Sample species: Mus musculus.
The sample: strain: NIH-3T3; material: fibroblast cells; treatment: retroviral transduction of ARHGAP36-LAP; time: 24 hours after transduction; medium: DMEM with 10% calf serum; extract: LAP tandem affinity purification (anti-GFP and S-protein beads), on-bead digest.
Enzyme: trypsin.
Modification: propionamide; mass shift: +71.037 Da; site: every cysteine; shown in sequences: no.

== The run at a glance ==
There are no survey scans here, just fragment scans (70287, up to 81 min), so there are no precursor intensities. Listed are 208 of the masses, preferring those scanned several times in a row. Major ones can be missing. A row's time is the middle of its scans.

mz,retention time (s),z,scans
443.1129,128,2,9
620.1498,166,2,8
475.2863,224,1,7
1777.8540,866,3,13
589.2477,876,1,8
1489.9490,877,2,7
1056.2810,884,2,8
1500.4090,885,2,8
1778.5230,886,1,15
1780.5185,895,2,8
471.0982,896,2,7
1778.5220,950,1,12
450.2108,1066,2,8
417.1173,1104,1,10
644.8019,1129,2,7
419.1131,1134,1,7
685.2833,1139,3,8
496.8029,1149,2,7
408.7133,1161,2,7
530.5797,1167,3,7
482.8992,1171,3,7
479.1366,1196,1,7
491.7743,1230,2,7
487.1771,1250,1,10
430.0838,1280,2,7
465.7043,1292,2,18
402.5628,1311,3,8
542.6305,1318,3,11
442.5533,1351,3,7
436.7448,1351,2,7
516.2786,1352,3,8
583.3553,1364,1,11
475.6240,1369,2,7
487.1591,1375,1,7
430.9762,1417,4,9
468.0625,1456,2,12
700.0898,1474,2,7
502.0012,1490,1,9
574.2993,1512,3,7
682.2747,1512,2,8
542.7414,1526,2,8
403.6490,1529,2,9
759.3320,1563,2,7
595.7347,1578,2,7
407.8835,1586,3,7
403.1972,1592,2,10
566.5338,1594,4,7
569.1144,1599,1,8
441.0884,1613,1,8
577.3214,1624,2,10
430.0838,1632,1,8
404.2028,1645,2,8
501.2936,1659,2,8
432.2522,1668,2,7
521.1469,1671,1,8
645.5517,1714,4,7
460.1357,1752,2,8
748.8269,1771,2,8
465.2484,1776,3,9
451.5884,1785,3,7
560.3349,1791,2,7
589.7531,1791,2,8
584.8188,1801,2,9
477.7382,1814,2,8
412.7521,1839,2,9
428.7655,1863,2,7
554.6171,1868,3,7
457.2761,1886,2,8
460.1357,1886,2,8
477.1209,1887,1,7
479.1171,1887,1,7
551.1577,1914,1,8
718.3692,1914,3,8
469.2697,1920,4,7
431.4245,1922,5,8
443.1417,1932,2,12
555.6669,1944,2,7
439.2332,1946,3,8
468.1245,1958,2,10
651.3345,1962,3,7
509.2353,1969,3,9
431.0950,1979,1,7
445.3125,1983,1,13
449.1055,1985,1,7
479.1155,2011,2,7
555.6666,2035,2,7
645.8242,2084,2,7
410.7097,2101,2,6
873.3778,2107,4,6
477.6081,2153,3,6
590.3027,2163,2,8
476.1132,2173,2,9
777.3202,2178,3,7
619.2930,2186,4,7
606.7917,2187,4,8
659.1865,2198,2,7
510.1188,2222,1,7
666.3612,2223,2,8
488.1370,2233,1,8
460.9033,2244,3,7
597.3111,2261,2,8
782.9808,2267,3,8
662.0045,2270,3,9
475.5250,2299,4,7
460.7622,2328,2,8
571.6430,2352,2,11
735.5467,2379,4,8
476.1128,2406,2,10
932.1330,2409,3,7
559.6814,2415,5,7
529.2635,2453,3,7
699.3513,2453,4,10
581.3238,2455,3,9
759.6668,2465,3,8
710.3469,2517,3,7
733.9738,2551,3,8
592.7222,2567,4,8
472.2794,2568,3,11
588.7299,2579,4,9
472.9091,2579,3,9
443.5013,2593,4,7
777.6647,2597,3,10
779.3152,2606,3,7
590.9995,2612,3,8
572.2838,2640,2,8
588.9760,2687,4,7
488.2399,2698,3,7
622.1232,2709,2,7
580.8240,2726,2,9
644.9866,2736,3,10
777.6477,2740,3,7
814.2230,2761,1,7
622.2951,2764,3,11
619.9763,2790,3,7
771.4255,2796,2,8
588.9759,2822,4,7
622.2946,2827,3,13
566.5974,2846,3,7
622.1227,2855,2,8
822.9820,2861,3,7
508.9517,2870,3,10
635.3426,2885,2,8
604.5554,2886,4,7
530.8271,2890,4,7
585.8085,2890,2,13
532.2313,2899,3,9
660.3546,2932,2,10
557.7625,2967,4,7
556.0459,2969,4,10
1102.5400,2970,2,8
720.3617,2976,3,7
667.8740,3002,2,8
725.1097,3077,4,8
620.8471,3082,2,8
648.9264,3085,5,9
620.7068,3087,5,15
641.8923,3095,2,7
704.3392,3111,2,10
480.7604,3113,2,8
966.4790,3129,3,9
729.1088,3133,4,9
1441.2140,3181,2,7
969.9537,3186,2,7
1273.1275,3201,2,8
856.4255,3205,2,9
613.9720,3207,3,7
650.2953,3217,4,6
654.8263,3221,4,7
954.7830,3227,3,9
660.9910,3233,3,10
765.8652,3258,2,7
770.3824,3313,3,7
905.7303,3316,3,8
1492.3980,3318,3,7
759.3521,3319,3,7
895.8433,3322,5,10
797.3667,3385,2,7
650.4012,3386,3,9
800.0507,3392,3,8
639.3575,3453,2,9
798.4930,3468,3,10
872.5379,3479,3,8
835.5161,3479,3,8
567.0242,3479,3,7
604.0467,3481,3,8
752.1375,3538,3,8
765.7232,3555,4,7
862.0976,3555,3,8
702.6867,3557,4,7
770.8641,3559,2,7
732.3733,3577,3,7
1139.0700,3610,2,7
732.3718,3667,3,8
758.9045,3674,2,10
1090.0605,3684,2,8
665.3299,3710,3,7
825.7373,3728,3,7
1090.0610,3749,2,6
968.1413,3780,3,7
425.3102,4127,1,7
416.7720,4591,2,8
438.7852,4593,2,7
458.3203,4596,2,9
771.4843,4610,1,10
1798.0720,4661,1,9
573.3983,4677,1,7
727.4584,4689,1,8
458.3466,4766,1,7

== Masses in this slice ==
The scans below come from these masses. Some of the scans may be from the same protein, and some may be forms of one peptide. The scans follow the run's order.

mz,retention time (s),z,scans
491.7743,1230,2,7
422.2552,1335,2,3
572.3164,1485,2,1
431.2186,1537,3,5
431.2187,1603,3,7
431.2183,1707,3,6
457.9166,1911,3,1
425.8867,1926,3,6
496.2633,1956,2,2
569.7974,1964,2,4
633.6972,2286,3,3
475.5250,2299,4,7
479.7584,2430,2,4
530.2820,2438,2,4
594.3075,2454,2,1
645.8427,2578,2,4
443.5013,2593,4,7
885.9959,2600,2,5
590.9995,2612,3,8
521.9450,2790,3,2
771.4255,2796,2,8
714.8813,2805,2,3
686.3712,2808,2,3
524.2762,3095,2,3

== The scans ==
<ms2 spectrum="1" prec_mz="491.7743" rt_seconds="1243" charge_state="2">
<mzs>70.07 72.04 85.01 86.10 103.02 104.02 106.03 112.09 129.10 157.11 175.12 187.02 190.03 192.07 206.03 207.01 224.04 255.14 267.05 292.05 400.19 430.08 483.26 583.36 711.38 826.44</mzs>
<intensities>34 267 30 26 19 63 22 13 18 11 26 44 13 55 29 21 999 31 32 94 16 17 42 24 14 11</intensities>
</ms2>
Proposed sequence: RNEPTLPR (highly likely, 90%)
From: Rho GTPase-activating protein 36 (Arhgap36, B1AUC7)
Annotated peaks: 483.26 -> precursor-NH3++, 70.07 -> immonium P, 255.14 -> y2-NH3, 175.12 -> y1, 86.10 -> immonium L/I, 583.36 -> y5, 400.19 -> b3, 711.38 -> b6, 112.09 -> immonium R-NH3, 157.11 -> y1-H2O, 826.44 -> y7

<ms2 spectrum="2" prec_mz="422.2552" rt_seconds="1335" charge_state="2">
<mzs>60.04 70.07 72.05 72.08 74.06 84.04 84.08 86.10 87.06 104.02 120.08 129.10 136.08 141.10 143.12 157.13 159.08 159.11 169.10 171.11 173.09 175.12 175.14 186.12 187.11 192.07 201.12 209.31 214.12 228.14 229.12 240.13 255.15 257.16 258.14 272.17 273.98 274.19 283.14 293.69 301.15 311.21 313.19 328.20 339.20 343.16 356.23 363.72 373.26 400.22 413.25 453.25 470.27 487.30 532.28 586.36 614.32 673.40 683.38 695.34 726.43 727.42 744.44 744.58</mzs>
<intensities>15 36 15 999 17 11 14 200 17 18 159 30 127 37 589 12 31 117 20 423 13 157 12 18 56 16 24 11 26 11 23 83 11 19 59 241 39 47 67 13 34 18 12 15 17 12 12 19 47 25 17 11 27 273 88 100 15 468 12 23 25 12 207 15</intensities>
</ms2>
Proposed sequence: VASVNVVR (almost certain, 99%)
From: Rho GTPase-activating protein 36 (Arhgap36, B1AUC7)
Annotated peaks: 72.08 -> immonium V, 143.12 -> a2, 673.40 -> y6, 171.11 -> b2, 487.30 -> y4, 744.44 -> y7, 175.12 -> y1, 159.11 -> internal-SV-CO, 586.36 -> y5, 240.13 -> b3-H2O, 258.14 -> b3, 187.11 -> internal-SV, 274.19 -> y2, 373.26 -> y3, 301.15 -> internal-SVN, 159.08 -> internal-AS, 470.27 -> y4-NH3, 214.12 -> internal-VN, 400.22 -> internal-SVNV, 726.43 -> y7-H2O, 169.10 -> internal-SV-H2O, 363.72 -> y7-H2O++, 257.16 -> y2-NH3, 186.12 -> internal-VN-CO, 339.20 -> b4-H2O, 87.06 -> immonium N, 413.25 -> precursor-H2O++, 328.20 -> y6-H2O++, 60.04 -> immonium S, 293.69 -> y5++, 313.19 -> internal-VNV, 356.23 -> y3-NH3, 453.25 -> b5-H2O

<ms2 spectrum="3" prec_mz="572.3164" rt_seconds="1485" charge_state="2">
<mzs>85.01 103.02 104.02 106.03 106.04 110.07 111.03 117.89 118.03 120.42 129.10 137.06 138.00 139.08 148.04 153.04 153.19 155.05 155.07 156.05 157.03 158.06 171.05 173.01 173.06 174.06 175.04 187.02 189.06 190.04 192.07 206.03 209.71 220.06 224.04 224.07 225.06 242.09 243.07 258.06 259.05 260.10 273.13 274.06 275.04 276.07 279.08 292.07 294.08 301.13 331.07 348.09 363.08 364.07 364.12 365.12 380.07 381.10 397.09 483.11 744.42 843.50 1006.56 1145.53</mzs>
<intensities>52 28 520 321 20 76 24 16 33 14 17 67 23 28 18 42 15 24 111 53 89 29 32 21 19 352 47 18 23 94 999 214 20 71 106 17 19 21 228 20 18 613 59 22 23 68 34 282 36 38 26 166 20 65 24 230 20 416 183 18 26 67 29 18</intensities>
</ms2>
Proposed sequence: no peptide assigned

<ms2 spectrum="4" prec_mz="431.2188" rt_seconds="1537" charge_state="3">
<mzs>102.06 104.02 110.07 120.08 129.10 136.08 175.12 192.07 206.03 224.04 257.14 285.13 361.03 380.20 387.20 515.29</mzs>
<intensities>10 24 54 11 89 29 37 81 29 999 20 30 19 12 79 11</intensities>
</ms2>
Proposed sequence: unassigned

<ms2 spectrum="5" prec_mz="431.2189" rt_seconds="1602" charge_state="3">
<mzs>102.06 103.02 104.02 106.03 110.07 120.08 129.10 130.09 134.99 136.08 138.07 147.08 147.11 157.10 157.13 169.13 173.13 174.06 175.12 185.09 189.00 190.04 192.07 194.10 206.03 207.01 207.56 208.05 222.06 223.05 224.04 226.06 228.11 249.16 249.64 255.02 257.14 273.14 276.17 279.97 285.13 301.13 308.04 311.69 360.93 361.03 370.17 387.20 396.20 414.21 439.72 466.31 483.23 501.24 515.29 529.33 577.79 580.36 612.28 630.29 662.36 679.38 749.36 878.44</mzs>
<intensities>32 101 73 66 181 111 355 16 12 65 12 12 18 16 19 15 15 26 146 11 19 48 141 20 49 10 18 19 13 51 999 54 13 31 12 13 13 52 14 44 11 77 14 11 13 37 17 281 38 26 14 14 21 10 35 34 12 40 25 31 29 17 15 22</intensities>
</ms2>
Proposed sequence: H(ox)FLSEFKPDR (about even, 50%); else none of these (about even, 50%)
From: Rho GTPase-activating protein 36 (Arhgap36, B1AUC7), if the peptide is right
Annotated peaks: 387.20 -> y3, 110.07 -> immonium H, 175.12 -> y1, 120.08 -> immonium F, 301.13 -> b2, 273.14 -> a2, 396.20 -> y6++, 515.29 -> y4, 102.06 -> immonium E, 630.29 -> b5, 662.36 -> y5, 414.21 -> b3, 612.28 -> b5-H2O, 878.44 -> y7, 483.23 -> b4-H2O, 194.10 -> y3++, 370.17 -> y3-NH3, 439.72 -> y7++, 249.64 -> y4-NH3++, 501.24 -> b4

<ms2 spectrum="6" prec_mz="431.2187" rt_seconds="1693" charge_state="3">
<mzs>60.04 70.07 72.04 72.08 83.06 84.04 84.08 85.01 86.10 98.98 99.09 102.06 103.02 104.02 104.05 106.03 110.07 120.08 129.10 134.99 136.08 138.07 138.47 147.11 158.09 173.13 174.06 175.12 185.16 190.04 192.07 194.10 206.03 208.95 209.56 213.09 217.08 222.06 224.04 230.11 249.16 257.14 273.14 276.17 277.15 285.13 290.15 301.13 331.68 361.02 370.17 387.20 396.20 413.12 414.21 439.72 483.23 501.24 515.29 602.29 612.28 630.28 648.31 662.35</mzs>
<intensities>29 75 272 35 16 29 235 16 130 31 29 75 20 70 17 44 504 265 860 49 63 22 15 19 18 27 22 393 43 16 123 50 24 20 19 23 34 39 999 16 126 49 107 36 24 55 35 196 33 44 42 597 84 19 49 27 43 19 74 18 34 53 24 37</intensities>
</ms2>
Proposed sequence: H(ox)FLSEFKPDR (more likely than not, 65%); else none of these (less likely, 35%)
From: Rho GTPase-activating protein 36 (Arhgap36, B1AUC7), if the peptide is right
Annotated peaks: 387.20 -> y3, 110.07 -> immonium H, 175.12 -> y1, 120.08 -> immonium F, 84.08 -> immonium K-NH3, 301.13 -> b2, 86.10 -> immonium L/I, 273.14 -> a2, 396.20 -> y6++, 102.06 -> immonium E, 70.07 -> immonium P, 515.29 -> y4, 630.28 -> b5, 194.10 -> y3++, 414.21 -> b3, 483.23 -> b4-H2O, 370.17 -> y3-NH3, 662.35 -> y5, 276.17 -> internal-FK, 290.15 -> y2, 217.08 -> internal-SE, 612.28 -> b5-H2O, 331.68 -> y5++, 60.04 -> immonium S, 84.04 -> immonium E-H2O, 439.72 -> y7++, 213.09 -> internal-PD, 501.24 -> b4, 158.09 -> y1-NH3, 602.29 -> a5

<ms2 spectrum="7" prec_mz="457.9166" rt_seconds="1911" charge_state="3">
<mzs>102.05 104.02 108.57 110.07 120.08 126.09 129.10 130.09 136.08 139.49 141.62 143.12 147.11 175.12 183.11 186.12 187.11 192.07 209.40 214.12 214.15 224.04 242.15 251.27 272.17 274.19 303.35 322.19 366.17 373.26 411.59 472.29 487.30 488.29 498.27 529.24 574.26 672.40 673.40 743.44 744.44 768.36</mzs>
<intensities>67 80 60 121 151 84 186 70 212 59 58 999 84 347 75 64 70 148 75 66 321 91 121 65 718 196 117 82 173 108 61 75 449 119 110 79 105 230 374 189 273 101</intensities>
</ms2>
Against scan 2, the neutral mass is about 528.23 Da heavier. The peaks in common include scan 2's y1, y2, y3, y4, y6 and y7.
Proposed sequence: IDHYVASVNVVR (almost certain, 99%)
From: Rho GTPase-activating protein 36 (Arhgap36, B1AUC7)
Annotated peaks: 487.30 -> y4, 673.40 -> y6, 175.12 -> y1, 744.44 -> y7, 136.08 -> immonium Y, 274.19 -> y2, 366.17 -> b3, 110.07 -> immonium H, 373.26 -> y3, 768.36 -> b7-H2O, 529.24 -> b4

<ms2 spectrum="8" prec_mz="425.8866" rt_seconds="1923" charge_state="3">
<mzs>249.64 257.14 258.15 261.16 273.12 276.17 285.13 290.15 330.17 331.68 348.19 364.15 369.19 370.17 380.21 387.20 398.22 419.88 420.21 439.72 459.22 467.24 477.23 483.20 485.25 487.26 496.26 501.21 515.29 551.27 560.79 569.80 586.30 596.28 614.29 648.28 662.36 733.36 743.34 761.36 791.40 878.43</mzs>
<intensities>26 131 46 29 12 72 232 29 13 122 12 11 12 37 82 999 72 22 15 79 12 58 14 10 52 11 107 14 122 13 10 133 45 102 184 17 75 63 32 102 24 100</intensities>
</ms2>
Proposed sequence: HFLSEFKPDR (almost certain, 99%)
From: Rho GTPase-activating protein 36 (Arhgap36, B1AUC7)
Annotated peaks: 387.20 -> y3, 285.13 -> b2, 614.29 -> b5, 569.80 -> y9++, 257.14 -> a2, 515.29 -> y4, 331.68 -> y5++, 496.26 -> y8++, 761.36 -> b6, 596.28 -> b5-H2O, 878.43 -> y7, 380.21 -> b3-H2O, 439.72 -> y7++, 662.36 -> y5, 398.22 -> b3, 276.17 -> internal-FK, 733.36 -> a6, 467.24 -> b4-H2O, 485.25 -> b4, 258.15 -> y4++, 586.30 -> a5, 370.17 -> y3-NH3, 743.34 -> b6-H2O, 261.16 -> internal-FL, 290.15 -> y2, 249.64 -> y4-NH3++, 791.40 -> y6, 419.88 -> precursor-H2O+++, 420.21 -> precursor-NH3+++, 477.23 -> internal-FLSE, 551.27 -> b9++, 348.19 -> internal-FLS, 369.19 -> y3-H2O, 273.12 -> y2-NH3, 364.15 -> internal-SEF, 487.26 -> y8-H2O++, 560.79 -> y9-H2O++

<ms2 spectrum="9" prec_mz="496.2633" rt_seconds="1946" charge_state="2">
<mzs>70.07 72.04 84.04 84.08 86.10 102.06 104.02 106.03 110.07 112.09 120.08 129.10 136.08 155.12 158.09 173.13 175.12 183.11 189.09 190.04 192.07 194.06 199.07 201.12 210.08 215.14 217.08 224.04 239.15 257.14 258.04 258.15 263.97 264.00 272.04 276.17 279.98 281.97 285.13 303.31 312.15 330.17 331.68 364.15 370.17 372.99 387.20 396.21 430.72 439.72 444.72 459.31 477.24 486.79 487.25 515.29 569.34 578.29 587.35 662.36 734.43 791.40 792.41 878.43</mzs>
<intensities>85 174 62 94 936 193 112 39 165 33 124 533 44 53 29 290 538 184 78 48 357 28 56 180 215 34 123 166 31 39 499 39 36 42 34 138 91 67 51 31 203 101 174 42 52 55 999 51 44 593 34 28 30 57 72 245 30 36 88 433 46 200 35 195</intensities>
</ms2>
Compared with scan 8, the neutral mass is about 284.13 Da lighter. Recurring here: scan 8's y3, y4, y4++, y5, y5++, y6, y7 and y7++. Shifted by that mass: that scan's b4 to 201.12 (b2 here), b5 to 330.17 (b3 here), b6 to 477.24 (b4 here).
Proposed sequence: LSEFKPDR (almost certain, 99%)
From: Rho GTPase-activating protein 36 (Arhgap36, B1AUC7)
Annotated peaks: 387.20 -> y3, 86.10 -> immonium L/I, 439.72 -> y7++, 175.12 -> y1, 662.36 -> y5, 173.13 -> a2, 515.29 -> y4, 312.15 -> b3-H2O, 791.40 -> y6, 878.43 -> y7, 102.06 -> immonium E, 183.11 -> b2-H2O, 201.12 -> b2, 331.68 -> y5++, 276.17 -> internal-FK, 120.08 -> immonium F, 217.08 -> internal-SE, 330.17 -> b3, 84.08 -> immonium K-NH3, 70.07 -> immonium P, 189.09 -> internal-SE-CO, 487.25 -> precursor-H2O++, 84.04 -> immonium E-H2O, 199.07 -> internal-SE-H2O, 370.17 -> y3-NH3, 396.21 -> y6++, 430.72 -> y7-H2O++, 364.15 -> internal-SEF, 258.15 -> y4++, 112.09 -> immonium R-NH3, 477.24 -> b4, 158.09 -> y1-NH3

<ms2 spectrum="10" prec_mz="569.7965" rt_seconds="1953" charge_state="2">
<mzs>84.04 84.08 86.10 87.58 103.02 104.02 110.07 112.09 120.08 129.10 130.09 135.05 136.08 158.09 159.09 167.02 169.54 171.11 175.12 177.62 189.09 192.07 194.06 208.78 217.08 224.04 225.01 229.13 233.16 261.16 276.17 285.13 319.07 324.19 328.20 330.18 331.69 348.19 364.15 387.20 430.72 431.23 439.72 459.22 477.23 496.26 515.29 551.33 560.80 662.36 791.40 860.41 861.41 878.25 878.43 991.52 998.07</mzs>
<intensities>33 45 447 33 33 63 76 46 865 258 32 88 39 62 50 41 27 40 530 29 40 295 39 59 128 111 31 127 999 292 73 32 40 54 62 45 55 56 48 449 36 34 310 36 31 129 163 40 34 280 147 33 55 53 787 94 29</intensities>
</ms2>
Against scan 8, this peptide measures about 137.06 Da lighter. Shared peaks include scan 8's y3, y4, y5, y5++, y6, y7, y7++ and y8++. Moved by the same mass: scan 8's b3 to 261.16 (b2 here), b4 to 348.19 (b3 here), b5 to 477.23 (b4 here).
Proposed sequence: FLSEFKPDR (almost certain, 99%)
From: Rho GTPase-activating protein 36 (Arhgap36, B1AUC7)
Annotated peaks: 233.16 -> a2, 120.08 -> immonium F, 878.43 -> y7, 175.12 -> y1, 387.20 -> y3, 86.10 -> immonium L/I, 439.72 -> y7++, 261.16 -> b2, 662.36 -> y5, 515.29 -> y4, 791.40 -> y6, 496.26 -> y8++, 217.08 -> internal-SE, 991.52 -> y8, 276.17 -> internal-FK, 158.09 -> y1-NH3, 348.19 -> b3, 331.69 -> y5++, 861.41 -> y7-NH3, 364.15 -> internal-SEF, 112.09 -> immonium R-NH3, 84.08 -> immonium K-NH3, 330.18 -> b3-H2O, 189.09 -> internal-SE-CO, 430.72 -> y7-H2O++, 459.22 -> b4-H2O, 560.80 -> precursor-H2O++, 84.04 -> immonium E-H2O, 477.23 -> b4

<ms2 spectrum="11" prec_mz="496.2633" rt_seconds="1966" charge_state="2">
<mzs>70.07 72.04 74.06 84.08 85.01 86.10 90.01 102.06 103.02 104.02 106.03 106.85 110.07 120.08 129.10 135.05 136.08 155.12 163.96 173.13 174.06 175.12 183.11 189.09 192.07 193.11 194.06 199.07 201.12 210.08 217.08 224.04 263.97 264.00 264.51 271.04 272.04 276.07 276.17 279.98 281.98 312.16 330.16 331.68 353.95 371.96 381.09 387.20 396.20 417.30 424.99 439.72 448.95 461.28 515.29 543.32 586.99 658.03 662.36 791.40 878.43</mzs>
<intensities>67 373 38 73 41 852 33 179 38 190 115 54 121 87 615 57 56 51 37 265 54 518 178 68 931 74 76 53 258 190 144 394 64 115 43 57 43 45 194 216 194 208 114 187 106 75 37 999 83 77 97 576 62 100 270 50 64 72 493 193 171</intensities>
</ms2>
Same precursor as scan 9 and at about the same time. Shared peaks include that scan's y3, y4, y5, y5++, y6, y6++, y7 and y7++.
Proposed sequence: LSEFKPDR (almost certain, 99%)
From: Rho GTPase-activating protein 36 (Arhgap36, B1AUC7)
Annotated peaks: 387.20 -> y3, 86.10 -> immonium L/I, 439.72 -> y7++, 175.12 -> y1, 662.36 -> y5, 515.29 -> y4, 173.13 -> a2, 201.12 -> b2, 312.16 -> b3-H2O, 276.17 -> internal-FK, 791.40 -> y6, 331.68 -> y5++, 102.06 -> immonium E, 183.11 -> b2-H2O, 878.43 -> y7, 217.08 -> internal-SE, 330.16 -> b3, 120.08 -> immonium F, 396.20 -> y6++, 84.08 -> immonium K-NH3, 189.09 -> internal-SE-CO, 70.07 -> immonium P, 199.07 -> internal-SE-H2O

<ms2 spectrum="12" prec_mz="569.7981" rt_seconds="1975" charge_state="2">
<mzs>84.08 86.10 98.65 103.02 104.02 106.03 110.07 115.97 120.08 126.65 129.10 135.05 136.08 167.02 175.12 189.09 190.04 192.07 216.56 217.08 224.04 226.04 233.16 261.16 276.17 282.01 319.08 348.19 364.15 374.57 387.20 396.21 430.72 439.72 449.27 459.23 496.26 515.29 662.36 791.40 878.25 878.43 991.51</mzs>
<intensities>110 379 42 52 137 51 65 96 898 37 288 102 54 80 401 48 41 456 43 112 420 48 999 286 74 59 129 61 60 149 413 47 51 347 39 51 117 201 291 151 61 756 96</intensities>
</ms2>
The same precursor as scan 10 and at about the same time. The peaks in common include that scan's y3, y4, y5, y6, y7, y7++, y8 and y8++.
Proposed sequence: FLSEFKPDR (almost certain, 99%)
From: Rho GTPase-activating protein 36 (Arhgap36, B1AUC7)
Annotated peaks: 233.16 -> a2, 120.08 -> immonium F, 878.43 -> y7, 387.20 -> y3, 175.12 -> y1, 86.10 -> immonium L/I, 439.72 -> y7++, 662.36 -> y5, 261.16 -> b2, 515.29 -> y4, 791.40 -> y6, 496.26 -> y8++, 217.08 -> internal-SE, 84.08 -> immonium K-NH3, 991.51 -> y8, 348.19 -> b3, 364.15 -> internal-SEF, 430.72 -> y7-H2O++, 459.23 -> b4-H2O, 189.09 -> internal-SE-CO, 396.21 -> y6++

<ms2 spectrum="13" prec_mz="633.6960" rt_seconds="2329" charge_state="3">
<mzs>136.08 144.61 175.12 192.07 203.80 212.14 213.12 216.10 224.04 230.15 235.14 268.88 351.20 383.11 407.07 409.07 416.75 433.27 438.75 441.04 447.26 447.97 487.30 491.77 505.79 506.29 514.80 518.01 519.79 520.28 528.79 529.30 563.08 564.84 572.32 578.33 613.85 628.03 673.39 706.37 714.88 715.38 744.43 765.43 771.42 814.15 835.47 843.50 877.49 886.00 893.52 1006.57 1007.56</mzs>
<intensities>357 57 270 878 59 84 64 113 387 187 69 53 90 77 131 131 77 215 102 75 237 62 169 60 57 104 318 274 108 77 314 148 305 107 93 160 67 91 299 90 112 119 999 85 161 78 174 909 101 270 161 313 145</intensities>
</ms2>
Against scan 7, the neutral mass is about 527.34 Da heavier. Shared peaks include that scan's y1, y4, y6 and y7. Moved by the same mass: that scan's b3 to 893.52 (b8 here).
Proposed sequence: KTKLGIDHYVASVNVVR (almost certain, 99%)
From: Rho GTPase-activating protein 36 (Arhgap36, B1AUC7)
Annotated peaks: 744.43 -> y7, 843.50 -> y8, 136.08 -> immonium Y, 528.79 -> b9++, 1006.57 -> y9, 673.39 -> y6, 886.00 -> y16++, 175.12 -> y1, 447.26 -> b8++, 230.15 -> b2, 835.47 -> y15++, 487.30 -> y4, 893.52 -> b8, 771.42 -> y14++, 578.33 -> b10++, 715.38 -> y13++ iso1, 714.88 -> y13++, 519.79 -> b9-H2O++, 438.75 -> b8-NH3++, 877.49 -> y16-NH3++, 572.32 -> y10++, 628.03 -> precursor-NH3+++, 706.37 -> y13-NH3++, 212.14 -> b2-H2O, 520.28 -> b9-NH3++, 613.85 -> b11++, 213.12 -> b2-NH3

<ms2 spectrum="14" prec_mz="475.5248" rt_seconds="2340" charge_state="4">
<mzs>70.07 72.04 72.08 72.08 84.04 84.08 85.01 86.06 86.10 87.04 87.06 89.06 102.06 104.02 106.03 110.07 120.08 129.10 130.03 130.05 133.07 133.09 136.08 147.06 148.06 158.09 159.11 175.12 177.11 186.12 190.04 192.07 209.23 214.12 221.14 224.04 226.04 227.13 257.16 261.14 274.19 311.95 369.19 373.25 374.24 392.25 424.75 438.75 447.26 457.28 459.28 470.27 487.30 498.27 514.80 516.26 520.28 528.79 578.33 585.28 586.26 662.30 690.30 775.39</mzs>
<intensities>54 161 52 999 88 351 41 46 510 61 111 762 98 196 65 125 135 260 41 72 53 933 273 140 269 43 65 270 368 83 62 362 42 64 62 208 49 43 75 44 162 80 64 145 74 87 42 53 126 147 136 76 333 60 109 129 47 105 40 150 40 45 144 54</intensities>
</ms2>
Same neutral mass as scan 13, at another charge and at about the same time. The peaks in common include that scan's b8++, b9++, b10++, y1 and y4.
Proposed sequence: KTKLGIDHYVASVNVVR (highly likely, 90%)
From: Rho GTPase-activating protein 36 (Arhgap36, B1AUC7)
Annotated peaks: 72.08 -> immonium V, 86.10 -> immonium L/I, 84.08 -> immonium K-NH3, 487.30 -> y4, 136.08 -> immonium Y, 175.12 -> y1, 274.19 -> y2, 373.25 -> y3, 447.26 -> b8++, 110.07 -> immonium H, 87.06 -> immonium N, 528.79 -> b9++, 470.27 -> y4-NH3, 257.16 -> y2-NH3, 438.75 -> b8-NH3++, 520.28 -> b9-NH3++, 158.09 -> y1-NH3, 578.33 -> b10++

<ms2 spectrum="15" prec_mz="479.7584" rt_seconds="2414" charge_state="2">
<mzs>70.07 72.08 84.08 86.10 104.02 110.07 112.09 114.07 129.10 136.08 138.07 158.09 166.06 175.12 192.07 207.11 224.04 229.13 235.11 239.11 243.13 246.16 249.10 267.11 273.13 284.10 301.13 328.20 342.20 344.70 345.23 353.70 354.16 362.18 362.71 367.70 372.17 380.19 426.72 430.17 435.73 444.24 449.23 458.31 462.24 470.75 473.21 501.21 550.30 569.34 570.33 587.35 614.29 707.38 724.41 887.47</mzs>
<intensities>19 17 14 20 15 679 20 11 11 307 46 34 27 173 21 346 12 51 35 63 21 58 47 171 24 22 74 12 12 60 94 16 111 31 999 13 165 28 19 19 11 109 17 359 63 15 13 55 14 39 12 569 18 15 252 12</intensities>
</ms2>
Proposed sequence: AYHELVAR (almost certain, 99%)
From: Rho GTPase-activating protein 36 (Arhgap36, B1AUC7)
Annotated peaks: 362.71 -> y6++, 110.07 -> immonium H, 587.35 -> y5, 458.31 -> y4, 207.11 -> a2, 136.08 -> immonium Y, 724.41 -> y6, 175.12 -> y1, 267.11 -> internal-HE, 372.17 -> b3, 354.16 -> b3-H2O, 444.24 -> y7++, 345.23 -> y3, 301.13 -> internal-YH, 239.11 -> internal-HE-CO, 246.16 -> y2, 501.21 -> b4, 229.13 -> y2-NH3, 249.10 -> internal-HE-H2O, 569.34 -> y5-H2O, 235.11 -> b2, 158.09 -> y1-NH3, 362.18 -> internal-HEL-H2O, 380.19 -> internal-HEL, 273.13 -> internal-YH-CO, 243.13 -> internal-EL, 86.10 -> immonium L/I, 112.09 -> immonium R-NH3, 430.17 -> internal-YHE, 614.29 -> b5, 72.08 -> immonium V, 353.70 -> y6-H2O++, 470.75 -> precursor-H2O++, 707.38 -> y6-NH3, 473.21 -> a4, 342.20 -> internal-ELV, 328.20 -> y3-NH3, 887.47 -> y7, 570.33 -> y5-NH3, 435.73 -> y7-NH3++

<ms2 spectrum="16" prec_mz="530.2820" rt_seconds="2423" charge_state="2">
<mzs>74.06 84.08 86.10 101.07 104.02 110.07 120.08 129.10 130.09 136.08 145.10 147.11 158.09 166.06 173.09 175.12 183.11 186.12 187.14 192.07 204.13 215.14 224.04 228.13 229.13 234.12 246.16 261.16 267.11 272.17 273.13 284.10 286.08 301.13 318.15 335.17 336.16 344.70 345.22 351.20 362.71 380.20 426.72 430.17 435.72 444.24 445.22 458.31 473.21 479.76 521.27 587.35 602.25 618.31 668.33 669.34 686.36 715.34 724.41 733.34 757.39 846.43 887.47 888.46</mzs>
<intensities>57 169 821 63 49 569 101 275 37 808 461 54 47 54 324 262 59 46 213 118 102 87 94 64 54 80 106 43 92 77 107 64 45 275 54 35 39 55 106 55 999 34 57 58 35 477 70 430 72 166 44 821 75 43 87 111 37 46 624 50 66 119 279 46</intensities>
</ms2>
Compared with scan 15, the neutral mass is about 101.05 Da heavier. Shared peaks include scan 15's y2, y3, y4, y5, y6, y6++, y7 and y7++. Shifted by that mass: scan 15's b2 to 336.16 (b3 here), b3 to 473.21 (b4 here), b4 to 602.25 (b5 here), b5 to 715.34 (b6 here).
Proposed sequence: TAYHELVAR (almost certain, 99%)
From: Rho GTPase-activating protein 36 (Arhgap36, B1AUC7)
Annotated peaks: 362.71 -> y6++, 86.10 -> immonium L/I, 587.35 -> y5, 136.08 -> immonium Y, 724.41 -> y6, 110.07 -> immonium H, 444.24 -> y7++, 145.10 -> a2, 458.31 -> y4, 173.09 -> b2, 887.47 -> y7, 301.13 -> internal-YH, 175.12 -> y1, 479.76 -> y8++, 273.13 -> internal-YH-CO, 345.22 -> y3, 246.16 -> y2, 267.11 -> internal-HE, 602.25 -> b5, 473.21 -> b4, 445.22 -> a4, 430.17 -> internal-YHE, 74.06 -> a1, 229.13 -> y2-NH3, 318.15 -> b3-H2O, 158.09 -> y1-NH3, 715.34 -> b6, 521.27 -> precursor-H2O++, 336.16 -> b3, 435.72 -> y7-NH3++

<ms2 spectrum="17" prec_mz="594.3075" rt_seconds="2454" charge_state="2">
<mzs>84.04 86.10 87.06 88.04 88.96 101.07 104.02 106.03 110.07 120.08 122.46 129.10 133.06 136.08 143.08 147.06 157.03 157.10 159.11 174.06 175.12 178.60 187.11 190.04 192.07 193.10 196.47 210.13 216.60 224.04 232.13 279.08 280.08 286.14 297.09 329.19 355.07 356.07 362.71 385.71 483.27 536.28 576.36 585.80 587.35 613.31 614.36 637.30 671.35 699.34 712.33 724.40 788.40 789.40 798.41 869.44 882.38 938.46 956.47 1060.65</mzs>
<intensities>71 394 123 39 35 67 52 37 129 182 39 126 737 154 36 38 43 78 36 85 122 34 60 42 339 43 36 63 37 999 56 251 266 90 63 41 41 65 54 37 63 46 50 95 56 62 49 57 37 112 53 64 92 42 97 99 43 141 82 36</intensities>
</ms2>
Proposed sequence: LGIDHYVASVN (almost certain, 99%)
From: Rho GTPase-activating protein 36 (Arhgap36, B1AUC7)
Annotated peaks: 133.06 -> y1, 86.10 -> immonium L/I, 136.08 -> immonium Y, 938.46 -> b9-H2O, 110.07 -> immonium H, 87.06 -> immonium N, 699.34 -> b6, 869.44 -> b8, 798.41 -> b7, 585.80 -> precursor-NH3++, 286.14 -> internal-GID, 956.47 -> b9, 232.13 -> y2, 536.28 -> b5, 789.40 -> y7

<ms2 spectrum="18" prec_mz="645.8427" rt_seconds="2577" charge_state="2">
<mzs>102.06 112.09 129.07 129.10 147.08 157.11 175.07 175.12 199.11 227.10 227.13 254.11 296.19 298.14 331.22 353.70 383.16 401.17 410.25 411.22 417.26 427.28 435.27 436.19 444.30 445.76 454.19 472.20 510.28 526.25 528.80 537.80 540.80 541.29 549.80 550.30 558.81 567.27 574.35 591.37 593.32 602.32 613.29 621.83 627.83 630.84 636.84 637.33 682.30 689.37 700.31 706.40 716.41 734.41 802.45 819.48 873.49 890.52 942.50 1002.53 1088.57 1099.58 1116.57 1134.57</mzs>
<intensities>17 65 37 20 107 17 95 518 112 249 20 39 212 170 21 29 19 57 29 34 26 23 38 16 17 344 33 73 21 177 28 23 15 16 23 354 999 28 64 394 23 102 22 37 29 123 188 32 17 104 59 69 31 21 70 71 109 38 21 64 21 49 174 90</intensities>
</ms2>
Proposed sequence: SSPEALDFIRR (almost certain, 99%)
From: Rho GTPase-activating protein 36 (Arhgap36, B1AUC7)
Annotated peaks: 558.81 -> y9++, 175.12 -> y1, 591.37 -> y4, 550.30 -> y9-NH3++, 445.76 -> y7++, 227.10 -> internal-PE, 636.84 -> precursor-H2O++, 526.25 -> internal-PEALD, 1116.57 -> b10, 298.14 -> internal-PEA, 199.11 -> internal-PE-CO, 873.49 -> y7-NH3, 147.08 -> a2, 689.37 -> y5-NH3, 602.32 -> y10++, 175.07 -> b2, 472.20 -> b5, 819.48 -> y6, 802.45 -> y6-NH3, 706.40 -> y5, 112.09 -> immonium R-NH3, 1002.53 -> y8-NH3, 574.35 -> y4-NH3, 700.31 -> b7, 401.17 -> b4, 1099.58 -> y9-NH3, 254.11 -> b3-H2O, 890.52 -> y7, 411.22 -> internal-PEAL, 454.19 -> b5-H2O, 637.33 -> precursor-NH3++, 353.70 -> y5++, 410.25 -> y6++, 567.27 -> b6-H2O, 417.26 -> internal-FIR, 549.80 -> y9-H2O++, 427.28 -> y3-NH3, 593.32 -> y10-H2O++, 331.22 -> y2, 1088.57 -> a10, 510.28 -> y8++, 383.16 -> b4-H2O, 444.30 -> y3, 682.30 -> b7-H2O, 102.06 -> immonium E, 157.11 -> y1-H2O

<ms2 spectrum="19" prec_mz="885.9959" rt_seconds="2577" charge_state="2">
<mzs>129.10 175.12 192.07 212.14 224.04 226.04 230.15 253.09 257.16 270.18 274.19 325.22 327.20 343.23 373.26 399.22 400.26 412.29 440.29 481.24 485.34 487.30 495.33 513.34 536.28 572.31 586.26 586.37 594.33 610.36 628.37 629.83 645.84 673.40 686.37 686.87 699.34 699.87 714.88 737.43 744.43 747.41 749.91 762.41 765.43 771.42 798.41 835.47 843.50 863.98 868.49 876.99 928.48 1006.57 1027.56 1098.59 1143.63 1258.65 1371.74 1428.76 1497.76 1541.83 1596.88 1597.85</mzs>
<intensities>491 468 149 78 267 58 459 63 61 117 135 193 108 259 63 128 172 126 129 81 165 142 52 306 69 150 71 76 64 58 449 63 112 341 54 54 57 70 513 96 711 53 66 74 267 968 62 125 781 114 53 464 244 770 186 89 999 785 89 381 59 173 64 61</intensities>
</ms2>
Compared with scan 13, this peptide measures about 128.09 Da lighter. Recurring here: that scan's y6, y7, y8, y9, y10++, y13++, y14++ and y15++. Moved by the same mass: that scan's b8 to 765.43 (b7 here).
Proposed sequence: TKLGIDHYVASVNVVR (almost certain, 99%)
From: Rho GTPase-activating protein 36 (Arhgap36, B1AUC7)
Annotated peaks: 1143.63 -> y10, 771.42 -> y14++, 1258.65 -> y11, 843.50 -> y8, 1006.57 -> y9, 744.43 -> y7, 714.88 -> y13++, 175.12 -> y1, 876.99 -> precursor-H2O++, 230.15 -> b2, 628.37 -> b6, 1428.76 -> y13, 673.40 -> y6, 513.34 -> b5, 765.43 -> b7, 343.23 -> b3, 928.48 -> b8, 325.22 -> b3-H2O, 1027.56 -> b9, 1541.83 -> y14, 400.26 -> b4, 485.34 -> a5, 572.31 -> y10++, 487.30 -> y4, 274.19 -> y2, 399.22 -> internal-LGID, 412.29 -> internal-KLGI, 835.47 -> y15++, 737.43 -> a7, 1371.74 -> y12, 1098.59 -> b10, 212.14 -> b2-H2O, 586.37 -> y5, 762.41 -> y14-H2O++, 699.87 -> b13++, 1596.88 -> b15, 629.83 -> y11++, 253.09 -> internal-DH, 373.26 -> y3, 257.16 -> y2-NH3, 610.36 -> b6-H2O, 686.87 -> y12++ iso1, 686.37 -> y12++, 747.41 -> b7-H2O, 495.33 -> b5-H2O

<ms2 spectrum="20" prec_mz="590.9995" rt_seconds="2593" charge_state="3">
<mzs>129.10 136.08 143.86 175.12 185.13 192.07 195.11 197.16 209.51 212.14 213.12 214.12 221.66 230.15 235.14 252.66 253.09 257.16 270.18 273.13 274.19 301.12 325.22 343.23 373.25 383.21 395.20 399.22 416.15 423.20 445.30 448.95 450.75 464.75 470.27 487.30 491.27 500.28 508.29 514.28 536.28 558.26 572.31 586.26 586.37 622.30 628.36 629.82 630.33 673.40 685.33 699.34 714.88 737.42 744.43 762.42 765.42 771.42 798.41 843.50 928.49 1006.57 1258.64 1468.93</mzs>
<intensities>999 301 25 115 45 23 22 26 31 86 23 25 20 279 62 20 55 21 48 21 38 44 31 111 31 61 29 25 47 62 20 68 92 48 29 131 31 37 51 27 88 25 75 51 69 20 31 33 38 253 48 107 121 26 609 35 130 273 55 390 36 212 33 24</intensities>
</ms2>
The same neutral mass as scan 19, at another charge and at about the same time. Recurring here: scan 19's y7, y8, y9, y10++, y11, y11++, y13++ and y14++.
Proposed sequence: TKLGIDHYVASVNVVR (almost certain, 99%)
From: Rho GTPase-activating protein 36 (Arhgap36, B1AUC7)
Annotated peaks: 744.43 -> y7, 843.50 -> y8, 136.08 -> immonium Y, 230.15 -> b2, 771.42 -> y14++, 673.40 -> y6, 1006.57 -> y9, 487.30 -> y4, 765.42 -> b7, 714.88 -> y13++, 175.12 -> y1, 343.23 -> b3, 212.14 -> b2-H2O, 572.31 -> y10++, 586.37 -> y5, 423.20 -> internal-GIDH, 383.21 -> b7++, 253.09 -> internal-DH, 464.75 -> b8++, 416.15 -> internal-DHY, 274.19 -> y2, 630.33 -> y11++ iso1, 928.49 -> b8, 762.42 -> y14-H2O++, 629.82 -> y11++, 1258.64 -> y11, 373.25 -> y3, 628.36 -> b6, 325.22 -> b3-H2O, 470.27 -> y4-NH3, 514.28 -> b9++, 737.42 -> a7, 214.12 -> internal-VN, 399.22 -> internal-LGID, 213.12 -> b2-NH3, 257.16 -> y2-NH3

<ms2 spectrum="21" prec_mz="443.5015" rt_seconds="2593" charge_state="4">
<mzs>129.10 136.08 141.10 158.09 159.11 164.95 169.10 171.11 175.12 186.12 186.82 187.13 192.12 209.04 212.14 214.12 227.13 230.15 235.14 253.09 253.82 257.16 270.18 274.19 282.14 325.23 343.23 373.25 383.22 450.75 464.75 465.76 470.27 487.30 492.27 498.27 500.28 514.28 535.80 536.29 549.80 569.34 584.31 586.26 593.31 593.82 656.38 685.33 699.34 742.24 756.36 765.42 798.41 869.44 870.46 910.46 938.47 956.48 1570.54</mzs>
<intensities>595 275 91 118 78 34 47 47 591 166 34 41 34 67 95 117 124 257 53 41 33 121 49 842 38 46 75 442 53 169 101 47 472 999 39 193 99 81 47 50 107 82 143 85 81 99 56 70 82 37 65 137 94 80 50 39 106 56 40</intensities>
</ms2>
Same neutral mass as scan 20, in a different charge state and at about the same time. The peaks in common include scan 20's b3, b7, b8++, b9++, y1, y2, y3 and y4.
Proposed sequence: TKLGIDHYVASVNVVR (almost certain, 98%)
From: Rho GTPase-activating protein 36 (Arhgap36, B1AUC7)
Annotated peaks: 487.30 -> y4, 274.19 -> y2, 175.12 -> y1, 470.27 -> y4-NH3, 373.25 -> y3, 136.08 -> immonium Y, 230.15 -> b2, 186.12 -> internal-VN-CO, 584.31 -> b11-H2O++, 765.42 -> b7, 257.16 -> y2-NH3, 158.09 -> y1-NH3, 214.12 -> internal-VN, 549.80 -> b10++, 464.75 -> b8++, 593.82 -> b11++ iso1, 212.14 -> b2-H2O, 569.34 -> y5-NH3, 593.31 -> b11++, 514.28 -> b9++, 343.23 -> b3, 656.38 -> y6-NH3, 171.11 -> internal-LG, 325.23 -> b3-H2O, 253.09 -> internal-DH, 187.13 -> y3++

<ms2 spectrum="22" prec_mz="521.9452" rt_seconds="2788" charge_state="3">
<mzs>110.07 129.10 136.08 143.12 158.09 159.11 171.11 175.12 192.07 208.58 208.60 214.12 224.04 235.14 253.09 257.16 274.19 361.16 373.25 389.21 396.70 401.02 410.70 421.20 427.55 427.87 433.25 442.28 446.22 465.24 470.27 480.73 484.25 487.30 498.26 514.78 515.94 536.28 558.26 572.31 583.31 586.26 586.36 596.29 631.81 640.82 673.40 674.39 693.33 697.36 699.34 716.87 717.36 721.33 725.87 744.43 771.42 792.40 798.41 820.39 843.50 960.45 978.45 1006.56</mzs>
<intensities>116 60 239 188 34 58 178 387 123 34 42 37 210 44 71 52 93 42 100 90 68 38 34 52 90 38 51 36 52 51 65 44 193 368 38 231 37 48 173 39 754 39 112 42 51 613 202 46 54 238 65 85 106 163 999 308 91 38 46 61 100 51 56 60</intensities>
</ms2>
Relative to scan 7, this peptide measures about 192.09 Da heavier. Shared peaks include scan 7's y1, y2, y3, y4, y6 and y7. Moved by the same mass: scan 7's b3 to 558.26 (b5 here), b4 to 721.33 (b6 here).
Proposed sequence: LGIDHYVASVNVVR with a sodium ion in place of a proton (+21.982 Da); the site is not settled (highly likely, 90%)
From: Rho GTPase-activating protein 36 (Arhgap36, B1AUC7)
Annotated peaks: 725.87 -> y13++, 640.82 -> y11++, 175.12 -> y1, 487.30 -> y4, 744.43 -> y7, 136.08 -> immonium Y, 697.36 -> y12++, 673.40 -> y6, 484.25 -> y13+++, 143.12 -> a2, 171.11 -> b2, 558.26 -> b5, 721.33 -> b6, 110.07 -> immonium H, 586.36 -> y5, 717.36 -> y13-NH3++, 373.25 -> y3, 843.50 -> y8, 274.19 -> y2, 427.55 -> y11+++, 716.87 -> y13-H2O++, 470.27 -> y4-NH3, 820.39 -> b7, 1006.56 -> y9, 257.16 -> y2-NH3, 446.22 -> b8++, 421.20 -> b4, 465.24 -> y12+++, 960.45 -> b9-H2O, 631.81 -> y11-H2O++, 480.73 -> b9-H2O++, 596.29 -> b11++, 361.16 -> b6++, 572.31 -> y10++, 792.40 -> a7, 515.94 -> precursor-H2O+++, 214.12 -> internal-VN, 158.09 -> y1-NH3, 410.70 -> b7++

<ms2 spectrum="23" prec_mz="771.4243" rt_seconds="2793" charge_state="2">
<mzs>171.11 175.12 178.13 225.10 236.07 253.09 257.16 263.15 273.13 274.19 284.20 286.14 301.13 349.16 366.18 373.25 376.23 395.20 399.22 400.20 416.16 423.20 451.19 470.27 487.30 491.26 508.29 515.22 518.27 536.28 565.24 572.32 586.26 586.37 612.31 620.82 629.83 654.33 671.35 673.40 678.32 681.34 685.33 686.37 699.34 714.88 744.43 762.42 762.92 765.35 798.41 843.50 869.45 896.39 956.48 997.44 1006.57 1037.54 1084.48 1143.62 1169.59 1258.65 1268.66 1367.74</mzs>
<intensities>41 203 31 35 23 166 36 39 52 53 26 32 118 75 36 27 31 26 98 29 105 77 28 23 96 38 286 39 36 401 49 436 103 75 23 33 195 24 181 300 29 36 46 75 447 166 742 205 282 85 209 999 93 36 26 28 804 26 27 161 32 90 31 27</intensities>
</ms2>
Against scan 22, the neutral mass is about 21.98 Da lighter. The peaks in common include that scan's y3, y4, y5, y6, y7, y8, y9 and y10++. Moved by the same mass, divided by the ion's charge: that scan's b4 to 399.22, b5 to 536.28, b6 to 699.34, b7 to 798.41, y11++ to 629.83.
Proposed sequence: LGIDHYVASVNVVR (almost certain, 99%)
From: Rho GTPase-activating protein 36 (Arhgap36, B1AUC7)
Annotated peaks: 843.50 -> y8, 1006.57 -> y9, 744.43 -> y7, 699.34 -> b6, 572.32 -> y10++, 536.28 -> b5, 673.40 -> y6, 508.29 -> a5, 762.92 -> precursor-H2O++ iso1, 798.41 -> b7, 762.42 -> precursor-H2O++, 175.12 -> y1, 629.83 -> y11++, 671.35 -> a6, 714.88 -> y13++, 253.09 -> internal-DH, 1143.62 -> y10, 301.13 -> internal-HY, 416.16 -> internal-DHY, 399.22 -> b4, 487.30 -> y4, 869.45 -> b8, 1258.65 -> y11, 423.20 -> internal-GIDH, 686.37 -> y12++, 586.37 -> y5, 274.19 -> y2, 273.13 -> internal-HY-CO, 171.11 -> b2, 515.22 -> internal-DHYV, 681.34 -> b6-H2O, 518.27 -> b5-H2O, 366.18 -> internal-IDH, 257.16 -> y2-NH3, 225.10 -> internal-DH-CO, 620.82 -> y11-H2O++, 1169.59 -> b11, 286.14 -> internal-GID, 1268.66 -> b12, 400.20 -> internal-HYV, 1367.74 -> b13, 373.25 -> y3, 1037.54 -> b10-H2O, 956.48 -> b9, 284.20 -> b3, 470.27 -> y4-NH3
Probable co-eluting peptide: NGQTNCYQSYSTMSITDCR (3+), giving 349.16 -> y2, 565.24 -> y4, 678.32 -> y5, 765.35 -> y6, 896.39 -> y7, 997.44 -> y8, 1084.48 -> y9

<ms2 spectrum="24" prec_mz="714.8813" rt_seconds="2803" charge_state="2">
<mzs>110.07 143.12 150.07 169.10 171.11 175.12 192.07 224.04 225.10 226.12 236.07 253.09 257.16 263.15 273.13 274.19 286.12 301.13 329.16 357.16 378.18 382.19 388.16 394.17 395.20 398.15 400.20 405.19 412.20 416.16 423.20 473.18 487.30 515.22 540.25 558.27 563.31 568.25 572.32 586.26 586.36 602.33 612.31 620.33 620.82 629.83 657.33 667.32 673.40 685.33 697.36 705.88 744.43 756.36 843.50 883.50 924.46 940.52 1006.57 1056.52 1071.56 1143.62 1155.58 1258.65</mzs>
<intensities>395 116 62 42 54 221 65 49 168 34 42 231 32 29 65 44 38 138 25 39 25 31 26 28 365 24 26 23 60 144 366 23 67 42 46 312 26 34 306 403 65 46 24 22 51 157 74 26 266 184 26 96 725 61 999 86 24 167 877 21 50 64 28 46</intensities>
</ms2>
Relative to scan 7, the neutral mass is about 57.02 Da heavier. Shared peaks include scan 7's y1, y2, y4, y6 and y7. Moved by the same mass: scan 7's b3 to 423.20 (b4 here), b4 to 586.26 (b5 here).
Proposed sequence: GIDHYVASVNVVR (almost certain, 99%)
From: Rho GTPase-activating protein 36 (Arhgap36, B1AUC7)
Annotated peaks: 843.50 -> y8, 1006.57 -> y9, 744.43 -> y7, 586.26 -> b5, 110.07 -> immonium H, 423.20 -> b4, 395.20 -> a4, 558.27 -> a5, 572.32 -> y10++, 673.40 -> y6, 253.09 -> internal-DH, 175.12 -> y1, 685.33 -> b6, 225.10 -> internal-DH-CO, 629.83 -> y11++, 416.16 -> internal-DHY, 301.13 -> internal-HY, 143.12 -> a2, 705.88 -> precursor-H2O++, 657.33 -> a6, 487.30 -> y4, 273.13 -> internal-HY-CO, 586.36 -> y5, 1143.62 -> y10, 756.36 -> b7, 171.11 -> b2, 620.82 -> y11-H2O++, 1258.65 -> y11, 274.19 -> y2, 515.22 -> internal-DHYV, 568.25 -> b5-H2O, 257.16 -> y2-NH3, 1155.58 -> b11, 667.32 -> b6-H2O, 563.31 -> y10-H2O++, 924.46 -> b9-H2O, 405.19 -> b4-H2O, 1056.52 -> b10

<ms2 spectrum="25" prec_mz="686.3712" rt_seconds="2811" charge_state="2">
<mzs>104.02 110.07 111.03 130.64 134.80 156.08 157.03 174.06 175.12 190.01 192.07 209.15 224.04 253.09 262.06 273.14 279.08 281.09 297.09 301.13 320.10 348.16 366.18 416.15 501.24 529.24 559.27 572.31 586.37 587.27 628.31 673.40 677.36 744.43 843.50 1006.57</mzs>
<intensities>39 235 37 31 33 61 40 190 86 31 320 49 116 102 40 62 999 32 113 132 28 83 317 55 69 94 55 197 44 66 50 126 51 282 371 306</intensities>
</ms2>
Same neutral mass as scan 7, at another charge, but 15 min later. The peaks in common include scan 7's b3, b4, y1, y6 and y7.
Proposed sequence: IDHYVASVNVVR (almost certain, 99%)
From: Rho GTPase-activating protein 36 (Arhgap36, B1AUC7)
Annotated peaks: 843.50 -> y8, 366.18 -> b3, 1006.57 -> y9, 744.43 -> y7, 110.07 -> immonium H, 572.31 -> y10++, 301.13 -> internal-HY, 673.40 -> y6, 253.09 -> internal-DH, 529.24 -> b4, 175.12 -> y1, 348.16 -> b3-H2O, 501.24 -> a4, 273.14 -> internal-HY-CO, 416.15 -> internal-DHY, 677.36 -> precursor-H2O++, 628.31 -> b5, 586.37 -> y5

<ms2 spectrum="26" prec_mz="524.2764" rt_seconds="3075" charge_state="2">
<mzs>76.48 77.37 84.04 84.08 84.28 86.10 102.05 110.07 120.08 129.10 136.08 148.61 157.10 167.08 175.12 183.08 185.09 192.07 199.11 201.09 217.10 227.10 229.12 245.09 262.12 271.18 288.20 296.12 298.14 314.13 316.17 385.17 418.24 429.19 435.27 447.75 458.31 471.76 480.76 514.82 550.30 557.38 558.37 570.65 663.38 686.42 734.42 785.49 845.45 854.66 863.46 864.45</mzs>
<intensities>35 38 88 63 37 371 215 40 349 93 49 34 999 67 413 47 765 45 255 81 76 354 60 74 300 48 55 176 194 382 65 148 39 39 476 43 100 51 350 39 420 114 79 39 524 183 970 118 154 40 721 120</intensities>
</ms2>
Proposed sequence: SPEALDFIR (almost certain, 99%)
From: Rho GTPase-activating protein 36 (Arhgap36, B1AUC7)
Annotated peaks: 157.10 -> a2, 734.42 -> y6, 185.09 -> b2, 863.46 -> y7, 663.38 -> y5, 435.27 -> y3, 550.30 -> y4, 175.12 -> y1, 314.13 -> b3, 86.10 -> immonium L/I, 227.10 -> internal-PE, 480.76 -> y8++, 120.08 -> immonium F, 199.11 -> internal-PE-CO, 102.05 -> immonium E, 298.14 -> internal-PEA, 296.12 -> b3-H2O, 845.45 -> y7-H2O, 385.17 -> b4, 84.04 -> immonium E-H2O, 201.09 -> internal-EA, 167.08 -> b2-H2O, 229.12 -> internal-LD, 288.20 -> y2, 471.76 -> y8-H2O++, 271.18 -> y2-NH3, 183.08 -> internal-EA-H2O, 429.19 -> internal-EALD, 418.24 -> y3-NH3

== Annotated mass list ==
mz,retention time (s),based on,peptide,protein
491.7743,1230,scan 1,RNEPTLPR,Arhgap36
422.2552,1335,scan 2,VASVNVVR,Arhgap36
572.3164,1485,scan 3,unassigned,-
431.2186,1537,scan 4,unassigned,-
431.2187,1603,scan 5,H(ox)FLSEFKPDR (uncertain),"Arhgap36, if the peptide is right"
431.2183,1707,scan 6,H(ox)FLSEFKPDR (uncertain),"Arhgap36, if the peptide is right"
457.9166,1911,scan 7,IDHYVASVNVVR,Arhgap36
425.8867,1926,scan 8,HFLSEFKPDR,Arhgap36
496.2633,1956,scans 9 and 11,LSEFKPDR,Arhgap36
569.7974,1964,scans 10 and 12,FLSEFKPDR,Arhgap36
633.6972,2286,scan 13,KTKLGIDHYVASVNVVR,Arhgap36
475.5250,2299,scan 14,KTKLGIDHYVASVNVVR,Arhgap36
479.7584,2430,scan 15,AYHELVAR,Arhgap36
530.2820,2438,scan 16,TAYHELVAR,Arhgap36
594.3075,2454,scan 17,LGIDHYVASVN,Arhgap36
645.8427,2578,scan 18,SSPEALDFIRR,Arhgap36
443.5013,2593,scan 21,TKLGIDHYVASVNVVR,Arhgap36
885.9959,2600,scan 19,TKLGIDHYVASVNVVR,Arhgap36
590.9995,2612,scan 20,TKLGIDHYVASVNVVR,Arhgap36
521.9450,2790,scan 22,"LGIDHYVASVNVVR and a sodium ion in place of a proton (+21.982 Da), position not fixed by the fragments",Arhgap36
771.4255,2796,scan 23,LGIDHYVASVNVVR,Arhgap36
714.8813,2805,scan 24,GIDHYVASVNVVR,Arhgap36
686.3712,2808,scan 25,IDHYVASVNVVR,Arhgap36
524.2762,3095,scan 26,SPEALDFIR,Arhgap36

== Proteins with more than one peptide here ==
- Scans 1, 2, 7, 8, 9, 10, 11, 12, 13, 14, 15, 16, 17, 18, 19, 20, 21, 22, 23, 24, 25 and 26: 15 peptides of Rho GTPase-activating protein 36 (Arhgap36, B1AUC7). These scans cover residues 54-72, 158-165, 388-404 and 431-441 of its 590 residues. Scans 5 and 6 may belong here too.